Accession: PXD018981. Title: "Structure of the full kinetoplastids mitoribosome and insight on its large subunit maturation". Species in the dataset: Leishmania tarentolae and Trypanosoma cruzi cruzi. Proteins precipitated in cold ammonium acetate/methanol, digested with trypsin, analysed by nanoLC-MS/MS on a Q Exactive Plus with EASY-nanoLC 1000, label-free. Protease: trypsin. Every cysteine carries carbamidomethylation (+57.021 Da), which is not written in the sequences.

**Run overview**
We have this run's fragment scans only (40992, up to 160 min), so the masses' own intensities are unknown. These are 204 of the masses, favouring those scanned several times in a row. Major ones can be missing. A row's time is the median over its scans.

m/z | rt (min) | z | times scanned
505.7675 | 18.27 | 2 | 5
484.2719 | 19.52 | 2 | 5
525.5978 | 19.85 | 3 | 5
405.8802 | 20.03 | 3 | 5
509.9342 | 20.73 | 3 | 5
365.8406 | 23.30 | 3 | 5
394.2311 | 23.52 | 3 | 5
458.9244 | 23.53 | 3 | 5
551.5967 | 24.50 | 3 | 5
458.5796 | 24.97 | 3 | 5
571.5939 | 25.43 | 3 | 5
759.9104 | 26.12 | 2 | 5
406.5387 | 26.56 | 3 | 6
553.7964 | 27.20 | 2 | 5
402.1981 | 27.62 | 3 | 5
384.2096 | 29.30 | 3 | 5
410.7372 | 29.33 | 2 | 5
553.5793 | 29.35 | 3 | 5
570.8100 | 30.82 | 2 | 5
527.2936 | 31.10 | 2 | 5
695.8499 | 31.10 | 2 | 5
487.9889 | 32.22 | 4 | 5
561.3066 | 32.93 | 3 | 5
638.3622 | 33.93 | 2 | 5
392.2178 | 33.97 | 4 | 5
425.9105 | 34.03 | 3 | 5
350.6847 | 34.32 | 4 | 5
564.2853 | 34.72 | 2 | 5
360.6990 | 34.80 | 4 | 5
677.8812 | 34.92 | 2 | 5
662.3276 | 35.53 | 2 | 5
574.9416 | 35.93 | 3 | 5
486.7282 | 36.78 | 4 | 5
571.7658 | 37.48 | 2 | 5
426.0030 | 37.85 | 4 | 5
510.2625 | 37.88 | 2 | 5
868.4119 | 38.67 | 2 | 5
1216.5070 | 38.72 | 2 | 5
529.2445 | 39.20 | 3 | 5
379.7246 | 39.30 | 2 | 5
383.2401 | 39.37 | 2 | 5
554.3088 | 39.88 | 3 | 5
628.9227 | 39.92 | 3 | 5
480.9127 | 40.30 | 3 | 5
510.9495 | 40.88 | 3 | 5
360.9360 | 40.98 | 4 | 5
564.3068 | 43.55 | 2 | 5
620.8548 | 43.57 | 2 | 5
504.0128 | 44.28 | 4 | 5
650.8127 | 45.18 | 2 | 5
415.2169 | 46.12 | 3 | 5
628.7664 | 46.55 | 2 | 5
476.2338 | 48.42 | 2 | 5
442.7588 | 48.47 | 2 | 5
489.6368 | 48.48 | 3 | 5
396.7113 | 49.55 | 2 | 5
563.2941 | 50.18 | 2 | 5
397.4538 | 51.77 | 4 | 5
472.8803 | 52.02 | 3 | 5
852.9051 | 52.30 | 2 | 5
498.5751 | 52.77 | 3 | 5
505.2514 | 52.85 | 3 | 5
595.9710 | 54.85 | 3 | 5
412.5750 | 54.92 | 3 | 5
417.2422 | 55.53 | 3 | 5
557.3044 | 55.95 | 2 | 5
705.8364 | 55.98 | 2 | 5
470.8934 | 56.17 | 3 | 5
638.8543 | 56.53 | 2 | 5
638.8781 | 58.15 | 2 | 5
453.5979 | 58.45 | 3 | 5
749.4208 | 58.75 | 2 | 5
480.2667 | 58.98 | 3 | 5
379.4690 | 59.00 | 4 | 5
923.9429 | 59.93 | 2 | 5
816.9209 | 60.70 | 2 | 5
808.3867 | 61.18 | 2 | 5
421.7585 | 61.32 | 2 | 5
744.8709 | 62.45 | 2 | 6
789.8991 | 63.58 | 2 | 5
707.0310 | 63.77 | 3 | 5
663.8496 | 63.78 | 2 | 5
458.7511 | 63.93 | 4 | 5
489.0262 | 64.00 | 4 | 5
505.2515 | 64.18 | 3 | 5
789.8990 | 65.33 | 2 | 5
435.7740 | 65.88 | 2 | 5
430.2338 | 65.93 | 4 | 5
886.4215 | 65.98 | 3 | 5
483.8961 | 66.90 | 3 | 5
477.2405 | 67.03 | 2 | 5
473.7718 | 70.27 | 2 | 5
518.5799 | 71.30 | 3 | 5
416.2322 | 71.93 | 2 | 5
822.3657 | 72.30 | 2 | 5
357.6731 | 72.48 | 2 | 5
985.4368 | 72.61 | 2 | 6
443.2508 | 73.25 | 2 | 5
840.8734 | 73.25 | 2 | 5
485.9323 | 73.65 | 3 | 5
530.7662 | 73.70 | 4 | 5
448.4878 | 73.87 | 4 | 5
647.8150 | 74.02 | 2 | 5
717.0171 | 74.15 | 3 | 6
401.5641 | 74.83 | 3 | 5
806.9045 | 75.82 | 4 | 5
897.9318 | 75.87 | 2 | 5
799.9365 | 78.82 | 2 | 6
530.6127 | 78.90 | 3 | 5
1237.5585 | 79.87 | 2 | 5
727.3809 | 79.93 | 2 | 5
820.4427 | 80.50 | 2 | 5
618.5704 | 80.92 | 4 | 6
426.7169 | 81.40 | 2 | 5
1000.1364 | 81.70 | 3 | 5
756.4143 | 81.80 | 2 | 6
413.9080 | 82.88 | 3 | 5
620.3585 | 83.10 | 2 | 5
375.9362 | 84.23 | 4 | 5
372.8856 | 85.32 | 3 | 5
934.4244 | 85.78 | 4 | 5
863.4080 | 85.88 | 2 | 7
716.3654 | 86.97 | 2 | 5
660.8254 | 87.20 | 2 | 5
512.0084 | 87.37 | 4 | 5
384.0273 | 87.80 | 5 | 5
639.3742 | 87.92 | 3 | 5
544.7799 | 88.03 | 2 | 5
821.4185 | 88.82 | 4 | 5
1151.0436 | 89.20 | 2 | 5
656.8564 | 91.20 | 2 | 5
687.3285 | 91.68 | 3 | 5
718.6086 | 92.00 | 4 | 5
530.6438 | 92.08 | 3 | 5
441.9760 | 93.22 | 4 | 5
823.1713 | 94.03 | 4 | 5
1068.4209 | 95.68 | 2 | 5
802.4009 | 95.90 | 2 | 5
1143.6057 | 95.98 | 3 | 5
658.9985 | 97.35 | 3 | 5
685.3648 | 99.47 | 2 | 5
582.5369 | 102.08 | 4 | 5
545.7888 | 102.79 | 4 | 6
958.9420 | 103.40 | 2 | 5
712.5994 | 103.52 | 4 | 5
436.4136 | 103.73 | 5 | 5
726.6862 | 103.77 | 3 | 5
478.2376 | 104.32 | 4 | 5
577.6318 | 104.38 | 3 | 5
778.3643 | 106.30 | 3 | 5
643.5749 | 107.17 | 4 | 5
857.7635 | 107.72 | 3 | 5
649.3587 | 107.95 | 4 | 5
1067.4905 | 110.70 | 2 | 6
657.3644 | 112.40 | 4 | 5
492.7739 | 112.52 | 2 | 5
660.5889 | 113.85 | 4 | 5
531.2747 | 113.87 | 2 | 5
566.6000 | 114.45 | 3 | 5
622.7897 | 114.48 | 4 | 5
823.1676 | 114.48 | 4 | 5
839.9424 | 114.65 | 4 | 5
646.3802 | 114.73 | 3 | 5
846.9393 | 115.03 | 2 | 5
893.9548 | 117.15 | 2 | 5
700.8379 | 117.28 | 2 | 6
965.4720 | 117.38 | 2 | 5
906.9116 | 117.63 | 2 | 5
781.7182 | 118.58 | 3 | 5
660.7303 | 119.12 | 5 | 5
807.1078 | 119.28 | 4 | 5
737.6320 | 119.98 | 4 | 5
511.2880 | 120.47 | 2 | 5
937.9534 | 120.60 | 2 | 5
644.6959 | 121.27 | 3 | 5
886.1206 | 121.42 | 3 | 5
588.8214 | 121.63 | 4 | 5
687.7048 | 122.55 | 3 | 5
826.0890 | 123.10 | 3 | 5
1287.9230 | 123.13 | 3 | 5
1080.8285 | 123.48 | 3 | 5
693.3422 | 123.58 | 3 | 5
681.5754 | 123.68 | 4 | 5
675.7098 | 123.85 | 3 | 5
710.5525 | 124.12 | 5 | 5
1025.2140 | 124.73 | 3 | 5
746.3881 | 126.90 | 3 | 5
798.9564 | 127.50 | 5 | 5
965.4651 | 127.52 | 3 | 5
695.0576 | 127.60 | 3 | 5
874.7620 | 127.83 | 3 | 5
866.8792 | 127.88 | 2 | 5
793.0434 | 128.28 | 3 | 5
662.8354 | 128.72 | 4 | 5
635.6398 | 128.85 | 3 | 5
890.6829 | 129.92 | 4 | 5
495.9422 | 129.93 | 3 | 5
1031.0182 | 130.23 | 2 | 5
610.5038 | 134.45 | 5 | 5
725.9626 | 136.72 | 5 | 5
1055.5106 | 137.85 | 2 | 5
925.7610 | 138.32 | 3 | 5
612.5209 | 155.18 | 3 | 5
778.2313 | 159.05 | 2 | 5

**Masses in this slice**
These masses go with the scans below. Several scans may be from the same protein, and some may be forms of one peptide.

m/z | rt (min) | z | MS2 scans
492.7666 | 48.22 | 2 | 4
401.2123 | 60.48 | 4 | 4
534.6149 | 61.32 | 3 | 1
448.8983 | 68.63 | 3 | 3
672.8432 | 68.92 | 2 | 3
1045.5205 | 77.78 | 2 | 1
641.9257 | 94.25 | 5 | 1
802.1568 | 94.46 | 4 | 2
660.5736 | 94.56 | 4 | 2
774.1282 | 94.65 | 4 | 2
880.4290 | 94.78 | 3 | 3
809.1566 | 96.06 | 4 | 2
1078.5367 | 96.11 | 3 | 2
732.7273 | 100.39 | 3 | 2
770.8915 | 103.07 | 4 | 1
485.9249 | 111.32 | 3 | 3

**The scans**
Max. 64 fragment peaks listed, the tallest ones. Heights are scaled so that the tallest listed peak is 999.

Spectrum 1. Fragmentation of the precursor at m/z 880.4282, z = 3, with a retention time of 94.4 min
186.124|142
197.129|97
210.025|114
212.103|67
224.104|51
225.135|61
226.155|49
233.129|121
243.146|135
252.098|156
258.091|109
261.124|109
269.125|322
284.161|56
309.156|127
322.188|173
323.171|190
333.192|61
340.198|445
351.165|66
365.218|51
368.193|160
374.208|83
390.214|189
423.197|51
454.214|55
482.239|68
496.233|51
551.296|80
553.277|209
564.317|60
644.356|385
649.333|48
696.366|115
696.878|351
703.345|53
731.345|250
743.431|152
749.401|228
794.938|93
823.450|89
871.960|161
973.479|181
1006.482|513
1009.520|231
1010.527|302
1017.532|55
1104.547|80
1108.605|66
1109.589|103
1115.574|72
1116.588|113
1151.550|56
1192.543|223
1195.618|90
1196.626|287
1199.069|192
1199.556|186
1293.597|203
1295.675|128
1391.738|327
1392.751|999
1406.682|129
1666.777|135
Best match: GGKPPNPSTHPYLTGEPCPVYGWK
Probability: 99%
Runners-up: none found
Fragment ions:
186.124|142 <unknown>
197.129|97 <unknown>
210.025|114 <unknown>
212.103|67 <unknown>
224.104|51 <unknown>
225.135|61 <b3-H2O>
226.155|49 <unknown>
233.129|121 <unknown>
243.146|135 <b3>
252.098|156 <unknown>
258.091|109 <unknown>
261.124|109 <unknown>
269.125|322 <unknown>
284.161|56 <unknown>
309.156|127 <int PPN>
322.188|173 <b4-H2O>
323.171|190 <b4-NH3>
333.192|61 <y2>
340.198|445 <b4>
351.165|66 <unknown>
365.218|51 <unknown>
368.193|160 <b8++>
374.208|83 <int PYL>
390.214|189 <y3>
423.197|51 <int PSTH>
454.214|55 <int PCPV>
482.239|68 <unknown>
496.233|51 <unknown>
551.296|80 <b6>
553.277|209 <y4>
564.317|60 <unknown>
644.356|385 <unknown>
649.333|48 <unknown>
696.366|115 <unknown>
696.878|351 <unknown>
703.345|53 <unknown>
731.345|250 <unknown>
743.431|152 <unknown>
749.401|228 <y6>
794.938|93 <unknown>
823.450|89 <unknown>
871.960|161 <unknown>
973.479|181 <b10>
1006.482|513 <y8>
1009.520|231 <unknown>
1010.527|302 <unknown>
1017.532|55 <unknown>
1104.547|80 <unknown>
1108.605|66 <unknown>
1109.589|103 <unknown>
1115.574|72 <unknown>
1116.588|113 <unknown>
1151.550|56 <unknown>
1192.543|223 <y10>
1195.618|90 <unknown>
1196.626|287 <unknown>
1199.069|192 <y21++>
1199.556|186 <unknown>
1293.597|203 <y11>
1295.675|128 <unknown>
1391.738|327 <unknown>
1392.751|999 <unknown>
1406.682|129 <y12>
1666.777|135 <y14>
Likely also present: NGPVPVSVHEVPLMQR [z=2] - b3 269.125, b6 564.317, y5 644.356, y8 1009.520, y10 1195.618, y12 1391.738

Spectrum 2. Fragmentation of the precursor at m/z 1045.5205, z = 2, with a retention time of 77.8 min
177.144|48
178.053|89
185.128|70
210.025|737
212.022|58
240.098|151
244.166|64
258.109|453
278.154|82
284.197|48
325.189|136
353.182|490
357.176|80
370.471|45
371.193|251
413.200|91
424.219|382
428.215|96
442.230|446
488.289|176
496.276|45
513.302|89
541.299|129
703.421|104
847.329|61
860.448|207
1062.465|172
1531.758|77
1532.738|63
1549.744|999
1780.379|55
Best match: EQIAVPTSEESTDSKPLMK
Probability: 90%
Runners-up: none found
Fragment ions:
177.144|48 <unknown>
178.053|89 <unknown>
185.128|70 <int IA>
210.025|737 <unknown>
212.022|58 <unknown>
240.098|151 <b2-H2O>
244.166|64 <unknown>
258.109|453 <b2>
278.154|82 <y2>
284.197|48 <int IAV>
325.189|136 <unknown>
353.182|490 <b3-H2O>
357.176|80 <unknown>
370.471|45 <unknown>
371.193|251 <b3>
413.200|91 <unknown>
424.219|382 <b4-H2O>
428.215|96 <int DSKP>
442.230|446 <b4>
488.289|176 <y4>
496.276|45 <unknown>
513.302|89 <a5>
541.299|129 <b5>
703.421|104 <y6>
847.329|61 <unknown>
860.448|207 <unknown>
1062.465|172 <unknown>
1531.758|77 <unknown>
1532.738|63 <unknown>
1549.744|999 <y14>
1780.379|55 <unknown>

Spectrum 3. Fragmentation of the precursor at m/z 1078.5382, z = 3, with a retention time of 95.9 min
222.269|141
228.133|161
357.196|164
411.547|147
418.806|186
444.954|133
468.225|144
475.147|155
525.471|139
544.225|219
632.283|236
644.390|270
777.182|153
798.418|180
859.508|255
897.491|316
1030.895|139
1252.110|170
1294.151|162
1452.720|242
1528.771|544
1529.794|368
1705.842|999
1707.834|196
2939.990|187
Best match: IMGMQAPMKEQIAVPTSEESTDSKPLMKR
Probability: 60%
Runners-up: something unlisted 40%
Fragment ions:
222.269|141 <unknown>
228.133|161 <unknown>
357.196|164 <int PMK>
411.547|147 <unknown>
418.806|186 <unknown>
444.954|133 <unknown>
468.225|144 <unknown>
475.147|155 <unknown>
525.471|139 <unknown>
544.225|219 <b5-NH3>
632.283|236 <b6>
644.390|270 <y5>
777.182|153 <unknown>
798.418|180 <unknown>
859.508|255 <y7>
897.491|316 <unknown>
1030.895|139 <unknown>
1252.110|170 <unknown>
1294.151|162 <unknown>
1452.720|242 <unknown>
1528.771|544 <b14>
1529.794|368 <unknown>
1705.842|999 <y15>
1707.834|196 <unknown>
2939.990|187 <unknown>

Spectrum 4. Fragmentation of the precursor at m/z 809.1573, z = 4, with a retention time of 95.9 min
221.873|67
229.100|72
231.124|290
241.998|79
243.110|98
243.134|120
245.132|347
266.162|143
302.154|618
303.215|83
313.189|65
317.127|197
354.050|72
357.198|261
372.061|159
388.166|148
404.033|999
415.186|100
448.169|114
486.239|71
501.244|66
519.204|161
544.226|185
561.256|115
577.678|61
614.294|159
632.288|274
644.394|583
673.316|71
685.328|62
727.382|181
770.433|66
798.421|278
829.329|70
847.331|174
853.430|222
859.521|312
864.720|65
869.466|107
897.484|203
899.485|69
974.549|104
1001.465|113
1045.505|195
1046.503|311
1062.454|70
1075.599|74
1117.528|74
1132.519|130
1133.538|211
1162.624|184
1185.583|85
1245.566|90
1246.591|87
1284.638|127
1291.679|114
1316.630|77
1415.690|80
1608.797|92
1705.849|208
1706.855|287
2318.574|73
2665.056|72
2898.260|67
Best match: IMGMQAPMKEQIAVPTSEESTDSKPLMKR
Probability: 99%
Runners-up: none found
Fragment ions:
221.873|67 <unknown>
229.100|72 <unknown>
231.124|290 <unknown>
241.998|79 <unknown>
243.110|98 <unknown>
243.134|120 <unknown>
245.132|347 <b2>
266.162|143 <unknown>
302.154|618 <b3>
303.215|83 <y2>
313.189|65 <int QIA>
317.127|197 <int GMQ>
354.050|72 <unknown>
357.198|261 <int PMK>
372.061|159 <unknown>
388.166|148 <int GMQA>
404.033|999 <unknown>
415.186|100 <b4-H2O>
448.169|114 <int MGMQ>
486.239|71 <int PMKE>
501.244|66 <unknown>
519.204|161 <unknown>
544.226|185 <b5-NH3>
561.256|115 <b5>
577.678|61 <unknown>
614.294|159 <b11-H2O++>
632.288|274 <b6>
644.394|583 <y5>
673.316|71 <unknown>
685.328|62 <unknown>
727.382|181 <int PMKEQI>
770.433|66 <unknown>
798.421|278 <unknown>
829.329|70 <unknown>
847.331|174 <unknown>
853.430|222 <y15++>
859.521|312 <y7>
864.720|65 <unknown>
869.466|107 <unknown>
897.484|203 <unknown>
899.485|69 <unknown>
974.549|104 <y8>
1001.465|113 <unknown>
1045.505|195 <unknown>
1046.503|311 <unknown>
1062.454|70 <unknown>
1075.599|74 <y9>
1117.528|74 <b10>
1132.519|130 <unknown>
1133.538|211 <unknown>
1162.624|184 <y10>
1185.583|85 <unknown>
1245.566|90 <unknown>
1246.591|87 <unknown>
1284.638|127 <unknown>
1291.679|114 <y11>
1316.630|77 <unknown>
1415.690|80 <unknown>
1608.797|92 <y14>
1705.849|208 <y15>
1706.855|287 <y15 13C>
2318.574|73 <unknown>
2665.056|72 <unknown>
2898.260|67 <unknown>

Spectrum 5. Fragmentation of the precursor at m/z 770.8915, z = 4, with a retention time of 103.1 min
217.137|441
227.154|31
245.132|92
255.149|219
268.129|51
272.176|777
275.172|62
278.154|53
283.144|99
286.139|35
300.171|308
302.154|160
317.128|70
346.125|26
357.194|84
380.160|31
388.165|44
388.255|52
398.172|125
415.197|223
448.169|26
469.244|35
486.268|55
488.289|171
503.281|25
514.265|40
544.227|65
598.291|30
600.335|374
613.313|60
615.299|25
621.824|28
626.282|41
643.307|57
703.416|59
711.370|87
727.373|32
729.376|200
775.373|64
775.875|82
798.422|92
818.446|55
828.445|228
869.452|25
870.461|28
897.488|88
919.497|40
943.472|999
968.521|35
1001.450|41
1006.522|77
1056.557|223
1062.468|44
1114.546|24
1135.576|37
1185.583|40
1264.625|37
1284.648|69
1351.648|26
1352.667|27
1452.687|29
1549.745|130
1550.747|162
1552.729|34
Best match: IMGMQAPMKEQIAVPTSEESTDSKPLMK isolated at M+3
Probability: 85%
Runners-up: something unlisted 15%
Fragment ions:
217.137|441 <a2>
227.154|31 <unknown>
245.132|92 <b2>
255.149|219 <unknown>
268.129|51 <int PTS-H2O>
272.176|777 <unknown>
275.172|62 <unknown>
278.154|53 <y2>
283.144|99 <unknown>
286.139|35 <int PTS>
300.171|308 <unknown>
302.154|160 <b3>
317.128|70 <int GMQ>
346.125|26 <int SEE>
357.194|84 <int PMK>
380.160|31 <unknown>
388.165|44 <int GMQA>
388.255|52 <unknown>
398.172|125 <unknown>
415.197|223 <unknown>
448.169|26 <int MGMQ>
469.244|35 <unknown>
486.268|55 <unknown>
488.289|171 <y4>
503.281|25 <unknown>
514.265|40 <unknown>
544.227|65 <b5-NH3>
598.291|30 <unknown>
600.335|374 <unknown>
613.313|60 <unknown>
615.299|25 <unknown>
621.824|28 <unknown>
626.282|41 <unknown>
643.307|57 <unknown>
703.416|59 <y6>
711.370|87 <unknown>
727.373|32 <unknown>
729.376|200 <unknown>
775.373|64 <y14++>
775.875|82 <y14++ 13C>
798.422|92 <unknown>
818.446|55 <y7>
828.445|228 <unknown>
869.452|25 <unknown>
870.461|28 <unknown>
897.488|88 <unknown>
919.497|40 <y8>
943.472|999 <unknown>
968.521|35 <unknown>
1001.450|41 <unknown>
1006.522|77 <y9>
1056.557|223 <unknown>
1062.468|44 <unknown>
1114.546|24 <unknown>
1135.576|37 <y10>
1185.583|40 <unknown>
1264.625|37 <y11>
1284.648|69 <unknown>
1351.648|26 <y12>
1352.667|27 <unknown>
1452.687|29 <y13>
1549.745|130 <y14>
1550.747|162 <y14 13C>
1552.729|34 <unknown>

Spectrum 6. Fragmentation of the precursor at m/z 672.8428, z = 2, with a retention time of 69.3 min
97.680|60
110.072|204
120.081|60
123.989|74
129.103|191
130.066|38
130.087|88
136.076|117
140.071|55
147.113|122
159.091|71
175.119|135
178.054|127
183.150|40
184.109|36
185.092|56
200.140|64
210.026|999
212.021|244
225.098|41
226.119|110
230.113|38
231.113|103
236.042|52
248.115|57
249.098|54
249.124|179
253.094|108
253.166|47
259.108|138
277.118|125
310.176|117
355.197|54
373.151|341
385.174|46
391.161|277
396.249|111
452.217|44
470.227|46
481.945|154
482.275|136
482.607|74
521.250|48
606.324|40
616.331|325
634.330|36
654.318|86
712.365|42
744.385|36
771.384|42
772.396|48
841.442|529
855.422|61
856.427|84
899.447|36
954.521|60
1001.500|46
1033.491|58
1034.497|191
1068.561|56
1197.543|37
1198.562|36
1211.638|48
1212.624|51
Best match: EFNLPQPEKDK
Probability: 99%
Runners-up: none found
Fragment ions:
97.680|60 <unknown>
110.072|204 <unknown>
120.081|60 <F immonium>
123.989|74 <unknown>
129.103|191 <y1-H2O>
130.066|38 <unknown>
130.087|88 <y1-NH3>
136.076|117 <unknown>
140.071|55 <unknown>
147.113|122 <y1>
159.091|71 <unknown>
175.119|135 <unknown>
178.054|127 <unknown>
183.150|40 <unknown>
184.109|36 <unknown>
185.092|56 <unknown>
200.140|64 <unknown>
210.026|999 <unknown>
212.021|244 <unknown>
225.098|41 <unknown>
226.119|110 <unknown>
230.113|38 <unknown>
231.113|103 <unknown>
236.042|52 <unknown>
248.115|57 <unknown>
249.098|54 <unknown>
249.124|179 <a2>
253.094|108 <unknown>
253.166|47 <unknown>
259.108|138 <b2-H2O>
277.118|125 <b2>
310.176|117 <unknown>
355.197|54 <int PEK>
373.151|341 <b3-H2O>
385.174|46 <unknown>
391.161|277 <b3>
396.249|111 <unknown>
452.217|44 <int PQPE>
470.227|46 <int PEKD>
481.945|154 <unknown>
482.275|136 <unknown>
482.607|74 <unknown>
521.250|48 <unknown>
606.324|40 <unknown>
616.331|325 <y5>
634.330|36 <unknown>
654.318|86 <unknown>
712.365|42 <unknown>
744.385|36 <y6>
771.384|42 <unknown>
772.396|48 <unknown>
841.442|529 <y7>
855.422|61 <unknown>
856.427|84 <unknown>
899.447|36 <unknown>
954.521|60 <y8>
1001.500|46 <unknown>
1033.491|58 <unknown>
1034.497|191 <unknown>
1068.561|56 <y9>
1197.543|37 <unknown>
1198.562|36 <b10>
1211.638|48 <unknown>
1212.624|51 <unknown>

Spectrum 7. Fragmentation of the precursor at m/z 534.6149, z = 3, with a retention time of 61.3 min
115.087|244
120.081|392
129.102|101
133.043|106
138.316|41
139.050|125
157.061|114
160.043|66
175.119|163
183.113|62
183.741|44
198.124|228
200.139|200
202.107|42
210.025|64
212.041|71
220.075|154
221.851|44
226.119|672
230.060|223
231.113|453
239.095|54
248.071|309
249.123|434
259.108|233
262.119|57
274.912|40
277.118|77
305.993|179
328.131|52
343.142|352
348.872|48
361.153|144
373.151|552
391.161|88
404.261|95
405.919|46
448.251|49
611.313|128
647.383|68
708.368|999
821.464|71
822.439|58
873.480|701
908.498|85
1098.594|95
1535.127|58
Compared with scan 6, this peptide measures about 257.15 Da heavier. Shared peaks include that scan's b2 and b3. Moved by the same mass: scan 6's y1 to 404.261 (y3 here), y5 to 873.480 (y7 here), y7 to 1098.594 (y9 here).
Best match: EFNLPQPEKDKTR
Probability: 99%
Runners-up: none found
Fragment ions:
115.087|244 <unknown>
120.081|392 <F immonium>
129.102|101 <unknown>
133.043|106 <unknown>
138.316|41 <unknown>
139.050|125 <unknown>
157.061|114 <unknown>
160.043|66 <unknown>
175.119|163 <y1>
183.113|62 <unknown>
183.741|44 <unknown>
198.124|228 <unknown>
200.139|200 <unknown>
202.107|42 <unknown>
210.025|64 <unknown>
212.041|71 <unknown>
220.075|154 <unknown>
221.851|44 <unknown>
226.119|672 <unknown>
230.060|223 <unknown>
231.113|453 <unknown>
239.095|54 <unknown>
248.071|309 <unknown>
249.123|434 <a2>
259.108|233 <b2-H2O>
262.119|57 <unknown>
274.912|40 <unknown>
277.118|77 <b2>
305.993|179 <unknown>
328.131|52 <unknown>
343.142|352 <unknown>
348.872|48 <unknown>
361.153|144 <unknown>
373.151|552 <b3-H2O>
391.161|88 <b3>
404.261|95 <y3>
405.919|46 <unknown>
448.251|49 <unknown>
611.313|128 <unknown>
647.383|68 <y5>
708.368|999 <unknown>
821.464|71 <unknown>
822.439|58 <unknown>
873.480|701 <y7>
908.498|85 <unknown>
1098.594|95 <y9>
1535.127|58 <unknown>
Likely also present: CSLPYATTR [z=2] - b2 248.071, b3 361.153, y4 448.251, y5 611.313, y6 708.368

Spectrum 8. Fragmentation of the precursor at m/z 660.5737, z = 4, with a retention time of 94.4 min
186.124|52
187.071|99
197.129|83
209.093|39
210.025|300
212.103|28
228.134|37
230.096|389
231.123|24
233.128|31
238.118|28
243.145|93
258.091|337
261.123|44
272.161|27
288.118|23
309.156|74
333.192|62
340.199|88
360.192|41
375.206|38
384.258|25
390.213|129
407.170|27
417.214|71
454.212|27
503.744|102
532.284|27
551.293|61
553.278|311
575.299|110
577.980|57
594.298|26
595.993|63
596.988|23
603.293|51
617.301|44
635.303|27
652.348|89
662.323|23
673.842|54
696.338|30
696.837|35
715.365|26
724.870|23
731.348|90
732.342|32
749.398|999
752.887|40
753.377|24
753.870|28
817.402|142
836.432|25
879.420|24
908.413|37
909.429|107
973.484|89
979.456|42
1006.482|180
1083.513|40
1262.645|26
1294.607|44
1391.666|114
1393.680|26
The same neutral mass as scan 1, at another charge and at about the same time. Shared peaks include scan 1's b4, b6, b10, y2, y3, y4, y6 and y8.
Best match: GGKPPNPSTHPYLTGEPCPVYGWK
Probability: 99%
Runners-up: none found
Fragment ions:
186.124|52 <int GK>
187.071|99 <int GE>
197.129|83 <int PV>
209.093|39 <unknown>
210.025|300 <unknown>
212.103|28 <int PN>
228.134|37 <unknown>
230.096|389 <int PC-CO>
231.123|24 <unknown>
233.128|31 <int PY-CO>
238.118|28 <unknown>
243.145|93 <b3>
258.091|337 <int PC>
261.123|44 <int PY>
272.161|27 <int LTG>
288.118|23 <int TGE>
309.156|74 <int PPN>
333.192|62 <y2>
340.199|88 <b4>
360.192|41 <int PVY>
375.206|38 <y6++>
384.258|25 <unknown>
390.213|129 <y3>
407.170|27 <int YGW>
417.214|71 <int PVYG>
454.212|27 <int PCPV>
503.744|102 <y8++>
532.284|27 <unknown>
551.293|61 <b6>
553.278|311 <y4>
575.299|110 <unknown>
577.980|57 <unknown>
594.298|26 <unknown>
595.993|63 <unknown>
596.988|23 <unknown>
603.293|51 <int PVYGW>
617.301|44 <b12++>
635.303|27 <unknown>
652.348|89 <y5>
662.323|23 <unknown>
673.842|54 <b13++>
696.338|30 <b20+++>
696.837|35 <unknown>
715.365|26 <b14-H2O++>
724.870|23 <unknown>
731.348|90 <unknown>
732.342|32 <unknown>
749.398|999 <y6>
752.887|40 <b15++>
753.377|24 <unknown>
753.870|28 <unknown>
817.402|142 <b16++>
836.432|25 <b9>
879.420|24 <unknown>
908.413|37 <unknown>
909.429|107 <y7>
973.484|89 <b10>
979.456|42 <unknown>
1006.482|180 <y8>
1083.513|40 <unknown>
1262.645|26 <unknown>
1294.607|44 <unknown>
1391.666|114 <unknown>
1393.680|26 <unknown>

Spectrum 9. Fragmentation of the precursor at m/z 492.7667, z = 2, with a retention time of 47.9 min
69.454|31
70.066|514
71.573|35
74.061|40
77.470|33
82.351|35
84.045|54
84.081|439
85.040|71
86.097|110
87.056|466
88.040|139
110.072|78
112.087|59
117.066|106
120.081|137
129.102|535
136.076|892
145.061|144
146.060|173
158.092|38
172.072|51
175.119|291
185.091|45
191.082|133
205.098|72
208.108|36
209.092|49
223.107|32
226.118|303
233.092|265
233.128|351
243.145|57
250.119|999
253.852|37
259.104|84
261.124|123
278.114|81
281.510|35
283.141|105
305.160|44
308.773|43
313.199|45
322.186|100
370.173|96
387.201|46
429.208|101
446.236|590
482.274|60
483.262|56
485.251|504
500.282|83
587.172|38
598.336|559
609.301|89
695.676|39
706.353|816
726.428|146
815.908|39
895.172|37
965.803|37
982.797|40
Best match: SGNKLYFR
Probability: 99%
Runners-up: none found
Fragment ions:
69.454|31 <unknown>
70.066|514 <unknown>
71.573|35 <unknown>
74.061|40 <unknown>
77.470|33 <unknown>
82.351|35 <unknown>
84.045|54 <unknown>
84.081|439 <K-NH3 immonium>
85.040|71 <unknown>
86.097|110 <L/I immonium>
87.056|466 <N immonium>
88.040|139 <unknown>
110.072|78 <unknown>
112.087|59 <R-NH3 immonium>
117.066|106 <a2>
120.081|137 <F immonium>
129.102|535 <unknown>
136.076|892 <Y immonium>
145.061|144 <b2>
146.060|173 <unknown>
158.092|38 <y1-NH3>
172.072|51 <unknown>
175.119|291 <y1>
185.091|45 <unknown>
191.082|133 <unknown>
205.098|72 <unknown>
208.108|36 <unknown>
209.092|49 <unknown>
223.107|32 <unknown>
226.118|303 <unknown>
233.092|265 <unknown>
233.128|351 <unknown>
243.145|57 <unknown>
250.119|999 <unknown>
253.852|37 <unknown>
259.104|84 <b3>
261.124|123 <unknown>
278.114|81 <unknown>
281.510|35 <unknown>
283.141|105 <unknown>
305.160|44 <y2-NH3>
308.773|43 <unknown>
313.199|45 <unknown>
322.186|100 <y2>
370.173|96 <b4-NH3>
387.201|46 <b4>
429.208|101 <unknown>
446.236|590 <unknown>
482.274|60 <b5-H2O>
483.262|56 <b5-NH3>
485.251|504 <y3>
500.282|83 <b5>
587.172|38 <unknown>
598.336|559 <y4>
609.301|89 <unknown>
695.676|39 <unknown>
706.353|816 <unknown>
726.428|146 <y5>
815.908|39 <unknown>
895.172|37 <unknown>
965.803|37 <unknown>
982.797|40 <unknown>

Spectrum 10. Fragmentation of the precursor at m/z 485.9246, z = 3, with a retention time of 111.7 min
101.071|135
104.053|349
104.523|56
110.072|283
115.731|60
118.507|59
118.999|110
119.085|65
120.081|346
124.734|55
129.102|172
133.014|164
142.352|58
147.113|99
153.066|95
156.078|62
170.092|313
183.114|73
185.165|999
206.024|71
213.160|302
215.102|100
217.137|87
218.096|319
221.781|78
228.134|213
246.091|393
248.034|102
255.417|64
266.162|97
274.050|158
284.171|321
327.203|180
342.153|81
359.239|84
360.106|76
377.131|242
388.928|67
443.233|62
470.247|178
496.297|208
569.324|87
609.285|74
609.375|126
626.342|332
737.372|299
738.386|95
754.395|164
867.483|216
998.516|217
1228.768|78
Best match: VLNMMIQGVWHK
Probability: 99%
Runners-up: none found
Fragment ions:
101.071|135 <Q immonium>
104.053|349 <M immonium>
104.523|56 <unknown>
110.072|283 <H immonium>
115.731|60 <unknown>
118.507|59 <unknown>
118.999|110 <unknown>
119.085|65 <unknown>
120.081|346 <unknown>
124.734|55 <unknown>
129.102|172 <y1-H2O>
133.014|164 <unknown>
142.352|58 <unknown>
147.113|99 <y1>
153.066|95 <unknown>
156.078|62 <unknown>
170.092|313 <unknown>
183.114|73 <unknown>
185.165|999 <a2>
206.024|71 <unknown>
213.160|302 <b2>
215.102|100 <unknown>
217.137|87 <unknown>
218.096|319 <int NM-CO>
221.781|78 <unknown>
228.134|213 <int LN>
246.091|393 <int NM>
248.034|102 <unknown>
255.417|64 <unknown>
266.162|97 <y2-H2O>
274.050|158 <unknown>
284.171|321 <y2>
327.203|180 <b3>
342.153|81 <unknown>
359.239|84 <unknown>
360.106|76 <unknown>
377.131|242 <int NMM>
388.928|67 <unknown>
443.233|62 <unknown>
470.247|178 <y3>
496.297|208 <unknown>
569.324|87 <y4>
609.285|74 <unknown>
609.375|126 <unknown>
626.342|332 <y5>
737.372|299 <y6-NH3>
738.386|95 <unknown>
754.395|164 <y6>
867.483|216 <y7>
998.516|217 <y8>
1228.768|78 <unknown>

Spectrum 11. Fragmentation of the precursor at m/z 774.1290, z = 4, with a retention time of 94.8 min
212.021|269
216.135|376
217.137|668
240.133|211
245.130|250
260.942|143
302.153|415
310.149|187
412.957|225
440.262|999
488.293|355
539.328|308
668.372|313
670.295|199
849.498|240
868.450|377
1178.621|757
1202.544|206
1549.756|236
Best match: IMGMQAPM[Oxidation]KEQIAVPTSEESTDSKPLMK
Probability: 50%
Runners-up: IMGM[Oxidation]QAPMKEQIAVPTSEESTDSKPLMK 10%; something unlisted 40%
Localization is not certain.
Fragment ions, taking the likeliest candidate:
212.021|269 <unknown>
216.135|376 <unknown>
217.137|668 <a2>
240.133|211 <unknown>
245.130|250 <b2>
260.942|143 <unknown>
302.153|415 <b3>
310.149|187 <unknown>
412.957|225 <unknown>
440.262|999 <unknown>
488.293|355 <y4>
539.328|308 <unknown>
668.372|313 <unknown>
670.295|199 <unknown>
849.498|240 <unknown>
868.450|377 <unknown>
1178.621|757 <unknown>
1202.544|206 <unknown>
1549.756|236 <y14>

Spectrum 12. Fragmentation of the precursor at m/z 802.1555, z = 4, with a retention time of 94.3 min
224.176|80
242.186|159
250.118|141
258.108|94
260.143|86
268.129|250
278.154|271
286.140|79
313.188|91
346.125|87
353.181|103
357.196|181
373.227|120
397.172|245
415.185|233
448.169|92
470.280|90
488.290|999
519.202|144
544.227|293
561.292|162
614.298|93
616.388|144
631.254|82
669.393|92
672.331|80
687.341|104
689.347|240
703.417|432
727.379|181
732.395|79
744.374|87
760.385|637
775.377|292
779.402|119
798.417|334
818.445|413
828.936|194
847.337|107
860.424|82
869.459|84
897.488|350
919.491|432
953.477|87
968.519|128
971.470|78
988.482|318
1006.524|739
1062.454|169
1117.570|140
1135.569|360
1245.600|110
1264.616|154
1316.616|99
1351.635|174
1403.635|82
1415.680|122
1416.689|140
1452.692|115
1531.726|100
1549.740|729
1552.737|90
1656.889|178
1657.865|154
Against scan 2, the neutral mass is about 1115.57 Da heavier. Recurring here: scan 2's y2, y4, y6 and y14.
Best match: KIMGMQAPMKEQIAVPTSEESTDSKPLMK
Probability: 99%
Runners-up: none found
Fragment ions:
224.176|80 <b2-H2O>
242.186|159 <b2>
250.118|141 <unknown>
258.108|94 <int EQ>
260.143|86 <y2-H2O>
268.129|250 <int PTS-H2O>
278.154|271 <y2>
286.140|79 <int PTS>
313.188|91 <int QIA>
346.125|87 <int SEE>
353.181|103 <unknown>
357.196|181 <int PMK>
373.227|120 <b3>
397.172|245 <unknown>
415.185|233 <int PTSE>
448.169|92 <int MGMQ>
470.280|90 <y4-H2O>
488.290|999 <y4>
519.202|144 <unknown>
544.227|293 <int PTSEE>
561.292|162 <b5>
614.298|93 <int PMKEQ>
616.388|144 <y5>
631.254|82 <int PTSEES>
669.393|92 <unknown>
672.331|80 <unknown>
687.341|104 <b12++>
689.347|240 <b6>
703.417|432 <y6>
727.379|181 <int PMKEQI>
732.395|79 <a7>
744.374|87 <unknown>
760.385|637 <b7>
775.377|292 <y14++>
779.402|119 <b14++>
798.417|334 <unknown>
818.445|413 <y7>
828.936|194 <b15++>
847.337|107 <unknown>
860.424|82 <y16++>
869.459|84 <unknown>
897.488|350 <unknown>
919.491|432 <y8>
953.477|87 <unknown>
968.519|128 <unknown>
971.470|78 <unknown>
988.482|318 <b9>
1006.524|739 <y9>
1062.454|169 <unknown>
1117.570|140 <unknown>
1135.569|360 <y10>
1245.600|110 <unknown>
1264.616|154 <y11>
1316.616|99 <unknown>
1351.635|174 <y12>
1403.635|82 <unknown>
1415.680|122 <unknown>
1416.689|140 <unknown>
1452.692|115 <y13>
1531.726|100 <y14-H2O>
1549.740|729 <y14>
1552.737|90 <unknown>
1656.889|178 <unknown>
1657.865|154 <unknown>

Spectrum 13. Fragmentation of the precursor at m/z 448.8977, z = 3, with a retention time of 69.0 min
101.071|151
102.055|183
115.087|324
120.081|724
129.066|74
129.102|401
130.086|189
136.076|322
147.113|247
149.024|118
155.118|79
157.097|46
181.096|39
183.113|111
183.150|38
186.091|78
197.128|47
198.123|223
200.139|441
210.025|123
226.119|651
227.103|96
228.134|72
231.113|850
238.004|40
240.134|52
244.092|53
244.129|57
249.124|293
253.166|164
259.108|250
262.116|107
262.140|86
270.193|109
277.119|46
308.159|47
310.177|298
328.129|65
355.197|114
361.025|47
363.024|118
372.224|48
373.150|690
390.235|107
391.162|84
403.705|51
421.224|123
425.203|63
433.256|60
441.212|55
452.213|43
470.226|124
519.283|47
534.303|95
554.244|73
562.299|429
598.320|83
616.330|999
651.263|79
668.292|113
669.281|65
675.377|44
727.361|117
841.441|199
Same neutral mass as scan 6, at another charge and at about the same time. Recurring here: scan 6's b2, b3, y1, y5 and y7.
Best match: EFNLPQPEKDK
Probability: 99%
Runners-up: none found
Fragment ions:
101.071|151 <Q immonium>
102.055|183 <a1>
115.087|324 <unknown>
120.081|724 <F immonium>
129.066|74 <unknown>
129.102|401 <y1-H2O>
130.086|189 <y1-NH3>
136.076|322 <unknown>
147.113|247 <y1>
149.024|118 <unknown>
155.118|79 <unknown>
157.097|46 <unknown>
181.096|39 <unknown>
183.113|111 <unknown>
183.150|38 <unknown>
186.091|78 <unknown>
197.128|47 <unknown>
198.123|223 <int PQ-CO>
200.139|441 <int NL-CO>
210.025|123 <unknown>
226.119|651 <int PQ>
227.103|96 <int PE>
228.134|72 <int NL>
231.113|850 <unknown>
238.004|40 <unknown>
240.134|52 <unknown>
244.092|53 <unknown>
244.129|57 <y2-H2O>
249.124|293 <a2>
253.166|164 <unknown>
259.108|250 <b2-H2O>
262.116|107 <unknown>
262.140|86 <y2>
270.193|109 <unknown>
277.119|46 <b2>
308.159|47 <unknown>
310.177|298 <unknown>
328.129|65 <unknown>
355.197|114 <int PEK>
361.025|47 <unknown>
363.024|118 <unknown>
372.224|48 <y3-H2O>
373.150|690 <b3-H2O>
390.235|107 <y3>
391.162|84 <b3>
403.705|51 <unknown>
421.224|123 <y7++>
425.203|63 <unknown>
433.256|60 <unknown>
441.212|55 <unknown>
452.213|43 <int PQPE>
470.226|124 <int PEKD>
519.283|47 <unknown>
534.303|95 <unknown>
554.244|73 <unknown>
562.299|429 <unknown>
598.320|83 <y5-H2O>
616.330|999 <y5>
651.263|79 <unknown>
668.292|113 <unknown>
669.281|65 <unknown>
675.377|44 <unknown>
727.361|117 <y6-NH3>
841.441|199 <y7>
Likely also present: LRYEINEDYK [z=3] - b2 270.193, y2 310.177, y3 425.203, b3 433.256, y4 554.244, b4 562.299, y5 668.292

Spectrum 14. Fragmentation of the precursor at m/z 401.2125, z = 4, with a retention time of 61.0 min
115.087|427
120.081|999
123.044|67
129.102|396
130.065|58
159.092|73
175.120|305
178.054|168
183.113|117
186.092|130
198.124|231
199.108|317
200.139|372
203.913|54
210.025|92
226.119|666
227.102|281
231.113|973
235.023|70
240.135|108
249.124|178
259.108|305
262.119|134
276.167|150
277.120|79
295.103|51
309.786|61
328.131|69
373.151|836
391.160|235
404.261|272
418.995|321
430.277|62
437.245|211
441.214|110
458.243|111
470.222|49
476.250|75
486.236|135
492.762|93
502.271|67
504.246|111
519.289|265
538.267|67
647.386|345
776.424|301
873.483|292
The same neutral mass as scan 7, in a different charge state and at about the same time. Shared peaks include scan 7's b2, b3, y1, y3, y5 and y7.
Best match: EFNLPQPEKDKTR
Probability: 99%
Runners-up: none found
Fragment ions:
115.087|427 <unknown>
120.081|999 <F immonium>
123.044|67 <unknown>
129.102|396 <unknown>
130.065|58 <unknown>
159.092|73 <unknown>
175.120|305 <y1>
178.054|168 <unknown>
183.113|117 <unknown>
186.092|130 <unknown>
198.124|231 <int PQ-CO>
199.108|317 <int PE-CO>
200.139|372 <unknown>
203.913|54 <unknown>
210.025|92 <unknown>
226.119|666 <int PQ>
227.102|281 <int PE>
231.113|973 <unknown>
235.023|70 <unknown>
240.135|108 <unknown>
249.124|178 <a2>
259.108|305 <b2-H2O>
262.119|134 <int FN>
276.167|150 <y2>
277.120|79 <b2>
295.103|51 <unknown>
309.786|61 <unknown>
328.131|69 <unknown>
373.151|836 <b3-H2O>
391.160|235 <b3>
404.261|272 <y3>
418.995|321 <unknown>
430.277|62 <unknown>
437.245|211 <y7++>
441.214|110 <unknown>
458.243|111 <unknown>
470.222|49 <int PEKD>
476.250|75 <a4>
486.236|135 <b4-H2O>
492.762|93 <y8-NH3++>
502.271|67 <unknown>
504.246|111 <b4>
519.289|265 <y4>
538.267|67 <unknown>
647.386|345 <y5>
776.424|301 <y6>
873.483|292 <y7>

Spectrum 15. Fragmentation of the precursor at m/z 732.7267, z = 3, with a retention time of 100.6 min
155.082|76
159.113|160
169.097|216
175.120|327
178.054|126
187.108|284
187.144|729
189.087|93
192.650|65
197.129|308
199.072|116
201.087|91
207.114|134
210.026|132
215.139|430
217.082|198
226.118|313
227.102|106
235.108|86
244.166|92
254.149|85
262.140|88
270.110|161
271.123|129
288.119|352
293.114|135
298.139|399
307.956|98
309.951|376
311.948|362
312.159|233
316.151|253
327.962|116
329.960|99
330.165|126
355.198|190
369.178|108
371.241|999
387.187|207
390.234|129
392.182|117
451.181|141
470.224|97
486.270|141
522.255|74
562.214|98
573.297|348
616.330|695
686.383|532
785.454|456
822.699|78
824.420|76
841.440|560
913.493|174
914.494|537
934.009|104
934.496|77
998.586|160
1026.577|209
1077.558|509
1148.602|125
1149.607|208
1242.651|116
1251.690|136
Compared with scan 13, the neutral mass is about 851.49 Da heavier. Shared peaks include that scan's y2, y3, y5 and y7. Moved by the same mass: that scan's b3 to 1242.651 (b11 here).
Best match: ITDPGVIREFNLPQPEKDK
Probability: 90%
Runners-up: none found
Fragment ions:
155.082|76 <unknown>
159.113|160 <unknown>
169.097|216 <unknown>
175.120|327 <unknown>
178.054|126 <unknown>
187.108|284 <y3-NH3++>
187.144|729 <a2>
189.087|93 <unknown>
192.650|65 <unknown>
197.129|308 <b2-H2O>
199.072|116 <unknown>
201.087|91 <unknown>
207.114|134 <unknown>
210.026|132 <unknown>
215.139|430 <b2>
217.082|198 <unknown>
226.118|313 <unknown>
227.102|106 <unknown>
235.108|86 <unknown>
244.166|92 <unknown>
254.149|85 <int PGV>
262.140|88 <y2>
270.110|161 <int DPG>
271.123|129 <unknown>
288.119|352 <unknown>
293.114|135 <unknown>
298.139|399 <unknown>
307.956|98 <unknown>
309.951|376 <unknown>
311.948|362 <unknown>
312.159|233 <b3-H2O>
316.151|253 <unknown>
327.962|116 <unknown>
329.960|99 <unknown>
330.165|126 <b3>
355.198|190 <int PEK>
369.178|108 <int DPGV>
371.241|999 <unknown>
387.187|207 <unknown>
390.234|129 <y3>
392.182|117 <unknown>
451.181|141 <unknown>
470.224|97 <int PEKD>
486.270|141 <unknown>
522.255|74 <unknown>
562.214|98 <unknown>
573.297|348 <unknown>
616.330|695 <y5>
686.383|532 <unknown>
785.454|456 <unknown>
822.699|78 <unknown>
824.420|76 <y7-NH3>
841.440|560 <y7>
913.493|174 <unknown>
914.494|537 <unknown>
934.009|104 <y16++>
934.496|77 <unknown>
998.586|160 <unknown>
1026.577|209 <unknown>
1077.558|509 <unknown>
1148.602|125 <unknown>
1149.607|208 <unknown>
1242.651|116 <b11>
1251.690|136 <unknown>

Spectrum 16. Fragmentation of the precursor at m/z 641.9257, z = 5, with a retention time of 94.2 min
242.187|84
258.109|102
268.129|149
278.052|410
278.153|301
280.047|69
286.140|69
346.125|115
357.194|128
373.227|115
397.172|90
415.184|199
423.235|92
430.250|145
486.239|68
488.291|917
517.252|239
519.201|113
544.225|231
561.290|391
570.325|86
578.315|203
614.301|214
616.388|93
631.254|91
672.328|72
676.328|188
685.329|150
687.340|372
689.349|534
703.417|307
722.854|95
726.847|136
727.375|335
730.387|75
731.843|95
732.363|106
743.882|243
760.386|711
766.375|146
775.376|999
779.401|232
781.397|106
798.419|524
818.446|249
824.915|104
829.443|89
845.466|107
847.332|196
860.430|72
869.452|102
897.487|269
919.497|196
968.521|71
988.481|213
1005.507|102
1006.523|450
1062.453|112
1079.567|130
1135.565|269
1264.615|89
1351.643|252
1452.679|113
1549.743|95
Same neutral mass as scan 12, in a different charge state and at about the same time. Recurring here: that scan's y9, y10, y11, y12, y13, y14, y14++ and y16++.
Best match: KIMGMQAPMKEQIAVPTSEESTDSKPLMK
Probability: 99%
Runners-up: none found
Fragment ions:
242.187|84 <b2>
258.109|102 <int EQ>
268.129|149 <int PTS-H2O>
278.052|410 <unknown>
278.153|301 <y2>
280.047|69 <unknown>
286.140|69 <int PTS>
346.125|115 <int SEE>
357.194|128 <int PMK>
373.227|115 <b3>
397.172|90 <unknown>
415.184|199 <int PTSE>
423.235|92 <unknown>
430.250|145 <b4>
486.239|68 <int PMKE>
488.291|917 <y4>
517.252|239 <y14+++>
519.201|113 <unknown>
544.225|231 <int PTSEE>
561.290|391 <b5>
570.325|86 <unknown>
578.315|203 <unknown>
614.301|214 <b11-H2O++>
616.388|93 <y5>
631.254|91 <int PTSEES>
672.328|72 <b6-NH3>
676.328|188 <y12++>
685.329|150 <unknown>
687.340|372 <b12++>
689.349|534 <b6>
703.417|307 <y6>
722.854|95 <unknown>
726.847|136 <y13++>
727.375|335 <unknown>
730.387|75 <unknown>
731.843|95 <unknown>
732.363|106 <unknown>
743.882|243 <b13++>
760.386|711 <b7>
766.375|146 <y14-H2O++>
775.376|999 <y14++>
779.401|232 <b14++>
781.397|106 <unknown>
798.419|524 <unknown>
818.446|249 <y7>
824.915|104 <y15++>
829.443|89 <unknown>
845.466|107 <unknown>
847.332|196 <unknown>
860.430|72 <y16++>
869.452|102 <unknown>
897.487|269 <unknown>
919.497|196 <y8>
968.521|71 <unknown>
988.481|213 <b9>
1005.507|102 <unknown>
1006.523|450 <y9>
1062.453|112 <unknown>
1079.567|130 <unknown>
1135.565|269 <y10>
1264.615|89 <y11>
1351.643|252 <y12>
1452.679|113 <y13>
1549.743|95 <y14>

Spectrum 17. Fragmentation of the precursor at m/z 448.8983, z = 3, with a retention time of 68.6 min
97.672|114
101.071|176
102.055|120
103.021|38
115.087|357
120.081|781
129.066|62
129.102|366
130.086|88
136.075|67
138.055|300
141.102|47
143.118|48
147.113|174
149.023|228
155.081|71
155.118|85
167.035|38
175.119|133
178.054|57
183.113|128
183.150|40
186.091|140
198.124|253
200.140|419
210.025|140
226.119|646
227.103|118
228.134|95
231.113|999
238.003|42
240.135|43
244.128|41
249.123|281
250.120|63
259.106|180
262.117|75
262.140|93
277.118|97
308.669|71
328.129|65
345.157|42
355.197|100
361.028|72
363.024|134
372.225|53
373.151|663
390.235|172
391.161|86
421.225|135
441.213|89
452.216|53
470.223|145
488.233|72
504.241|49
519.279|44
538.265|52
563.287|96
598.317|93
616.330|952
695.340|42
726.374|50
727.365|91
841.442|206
The same precursor as scan 13 and at about the same time. The peaks in common include that scan's b2, b3, y1, y2, y3, y5, y7 and y7++.
Best match: EFNLPQPEKDK
Probability: 99%
Runners-up: none found
Fragment ions:
97.672|114 <unknown>
101.071|176 <Q immonium>
102.055|120 <a1>
103.021|38 <unknown>
115.087|357 <unknown>
120.081|781 <F immonium>
129.066|62 <unknown>
129.102|366 <y1-H2O>
130.086|88 <y1-NH3>
136.075|67 <unknown>
138.055|300 <unknown>
141.102|47 <unknown>
143.118|48 <unknown>
147.113|174 <y1>
149.023|228 <unknown>
155.081|71 <unknown>
155.118|85 <unknown>
167.035|38 <unknown>
175.119|133 <unknown>
178.054|57 <unknown>
183.113|128 <unknown>
183.150|40 <unknown>
186.091|140 <unknown>
198.124|253 <int PQ-CO>
200.140|419 <int NL-CO>
210.025|140 <unknown>
226.119|646 <int PQ>
227.103|118 <int PE>
228.134|95 <int NL>
231.113|999 <unknown>
238.003|42 <unknown>
240.135|43 <unknown>
244.128|41 <y2-H2O>
249.123|281 <a2>
250.120|63 <unknown>
259.106|180 <b2-H2O>
262.117|75 <int FN>
262.140|93 <y2>
277.118|97 <b2>
308.669|71 <y5++>
328.129|65 <unknown>
345.157|42 <unknown>
355.197|100 <int PEK>
361.028|72 <unknown>
363.024|134 <unknown>
372.225|53 <y3-H2O>
373.151|663 <b3-H2O>
390.235|172 <y3>
391.161|86 <b3>
421.225|135 <y7++>
441.213|89 <unknown>
452.216|53 <int PQPE>
470.223|145 <int PEKD>
488.233|72 <unknown>
504.241|49 <b4>
519.279|44 <y4>
538.265|52 <unknown>
563.287|96 <unknown>
598.317|93 <y5-H2O>
616.330|952 <y5>
695.340|42 <int PQPEKD>
726.374|50 <y6-H2O>
727.365|91 <y6-NH3>
841.442|206 <y7>

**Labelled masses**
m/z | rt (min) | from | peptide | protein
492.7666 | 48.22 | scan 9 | SGNKLYFR | Uncharacterized protein (A0A640KV49)
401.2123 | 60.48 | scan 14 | EFNLPQPEKDKTR | Uncharacterized protein (A0A640KV49)
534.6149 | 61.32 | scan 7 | EFNLPQPEKDKTR | Uncharacterized protein (A0A640KV49)
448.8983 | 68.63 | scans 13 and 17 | EFNLPQPEKDK | Uncharacterized protein (A0A640KV49)
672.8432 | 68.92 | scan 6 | EFNLPQPEKDK | Uncharacterized protein (A0A640KV49)
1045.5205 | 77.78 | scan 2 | EQIAVPTSEESTDSKPLMK | Uncharacterized protein (A0A640KV49)
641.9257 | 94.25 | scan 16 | KIMGMQAPMKEQIAVPTSEESTDSKPLMK | Uncharacterized protein (A0A640KV49)
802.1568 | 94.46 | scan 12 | KIMGMQAPMKEQIAVPTSEESTDSKPLMK | Uncharacterized protein (A0A640KV49)
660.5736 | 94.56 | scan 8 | GGKPPNPSTHPYLTGEPCPVYGWK | Uncharacterized protein (A0A640KV49)
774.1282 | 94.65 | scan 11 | IMGMQAPM[Oxidation]KEQIAVPTSEESTDSKPLMK (only a guess) | Uncharacterized protein (A0A640KV49), if the peptide is right
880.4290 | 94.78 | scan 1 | GGKPPNPSTHPYLTGEPCPVYGWK | Uncharacterized protein (A0A640KV49)
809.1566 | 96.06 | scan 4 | IMGMQAPMKEQIAVPTSEESTDSKPLMKR | Uncharacterized protein (A0A640KV49)
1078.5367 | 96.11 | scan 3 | IMGMQAPMKEQIAVPTSEESTDSKPLMKR (uncertain) | Uncharacterized protein (A0A640KV49), if the peptide is right
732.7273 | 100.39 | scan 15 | ITDPGVIREFNLPQPEKDK | Uncharacterized protein (A0A640KV49)
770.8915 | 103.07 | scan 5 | IMGMQAPMKEQIAVPTSEESTDSKPLMK isolated at M+3 | Uncharacterized protein (A0A640KV49)
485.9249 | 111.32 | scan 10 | VLNMMIQGVWHK | Uncharacterized protein (A0A640KV49)

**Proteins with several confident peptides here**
- Scans 1, 2, 4, 5, 6, 7, 8, 9, 10, 12, 13, 14, 15, 16 and 17: 10 peptides of Uncharacterized protein (LtaPh_3637500, A0A640KV49). These scans cover residues 89-153 and 164-193 of its 198 residues. Scans 3 and 11 may belong here too.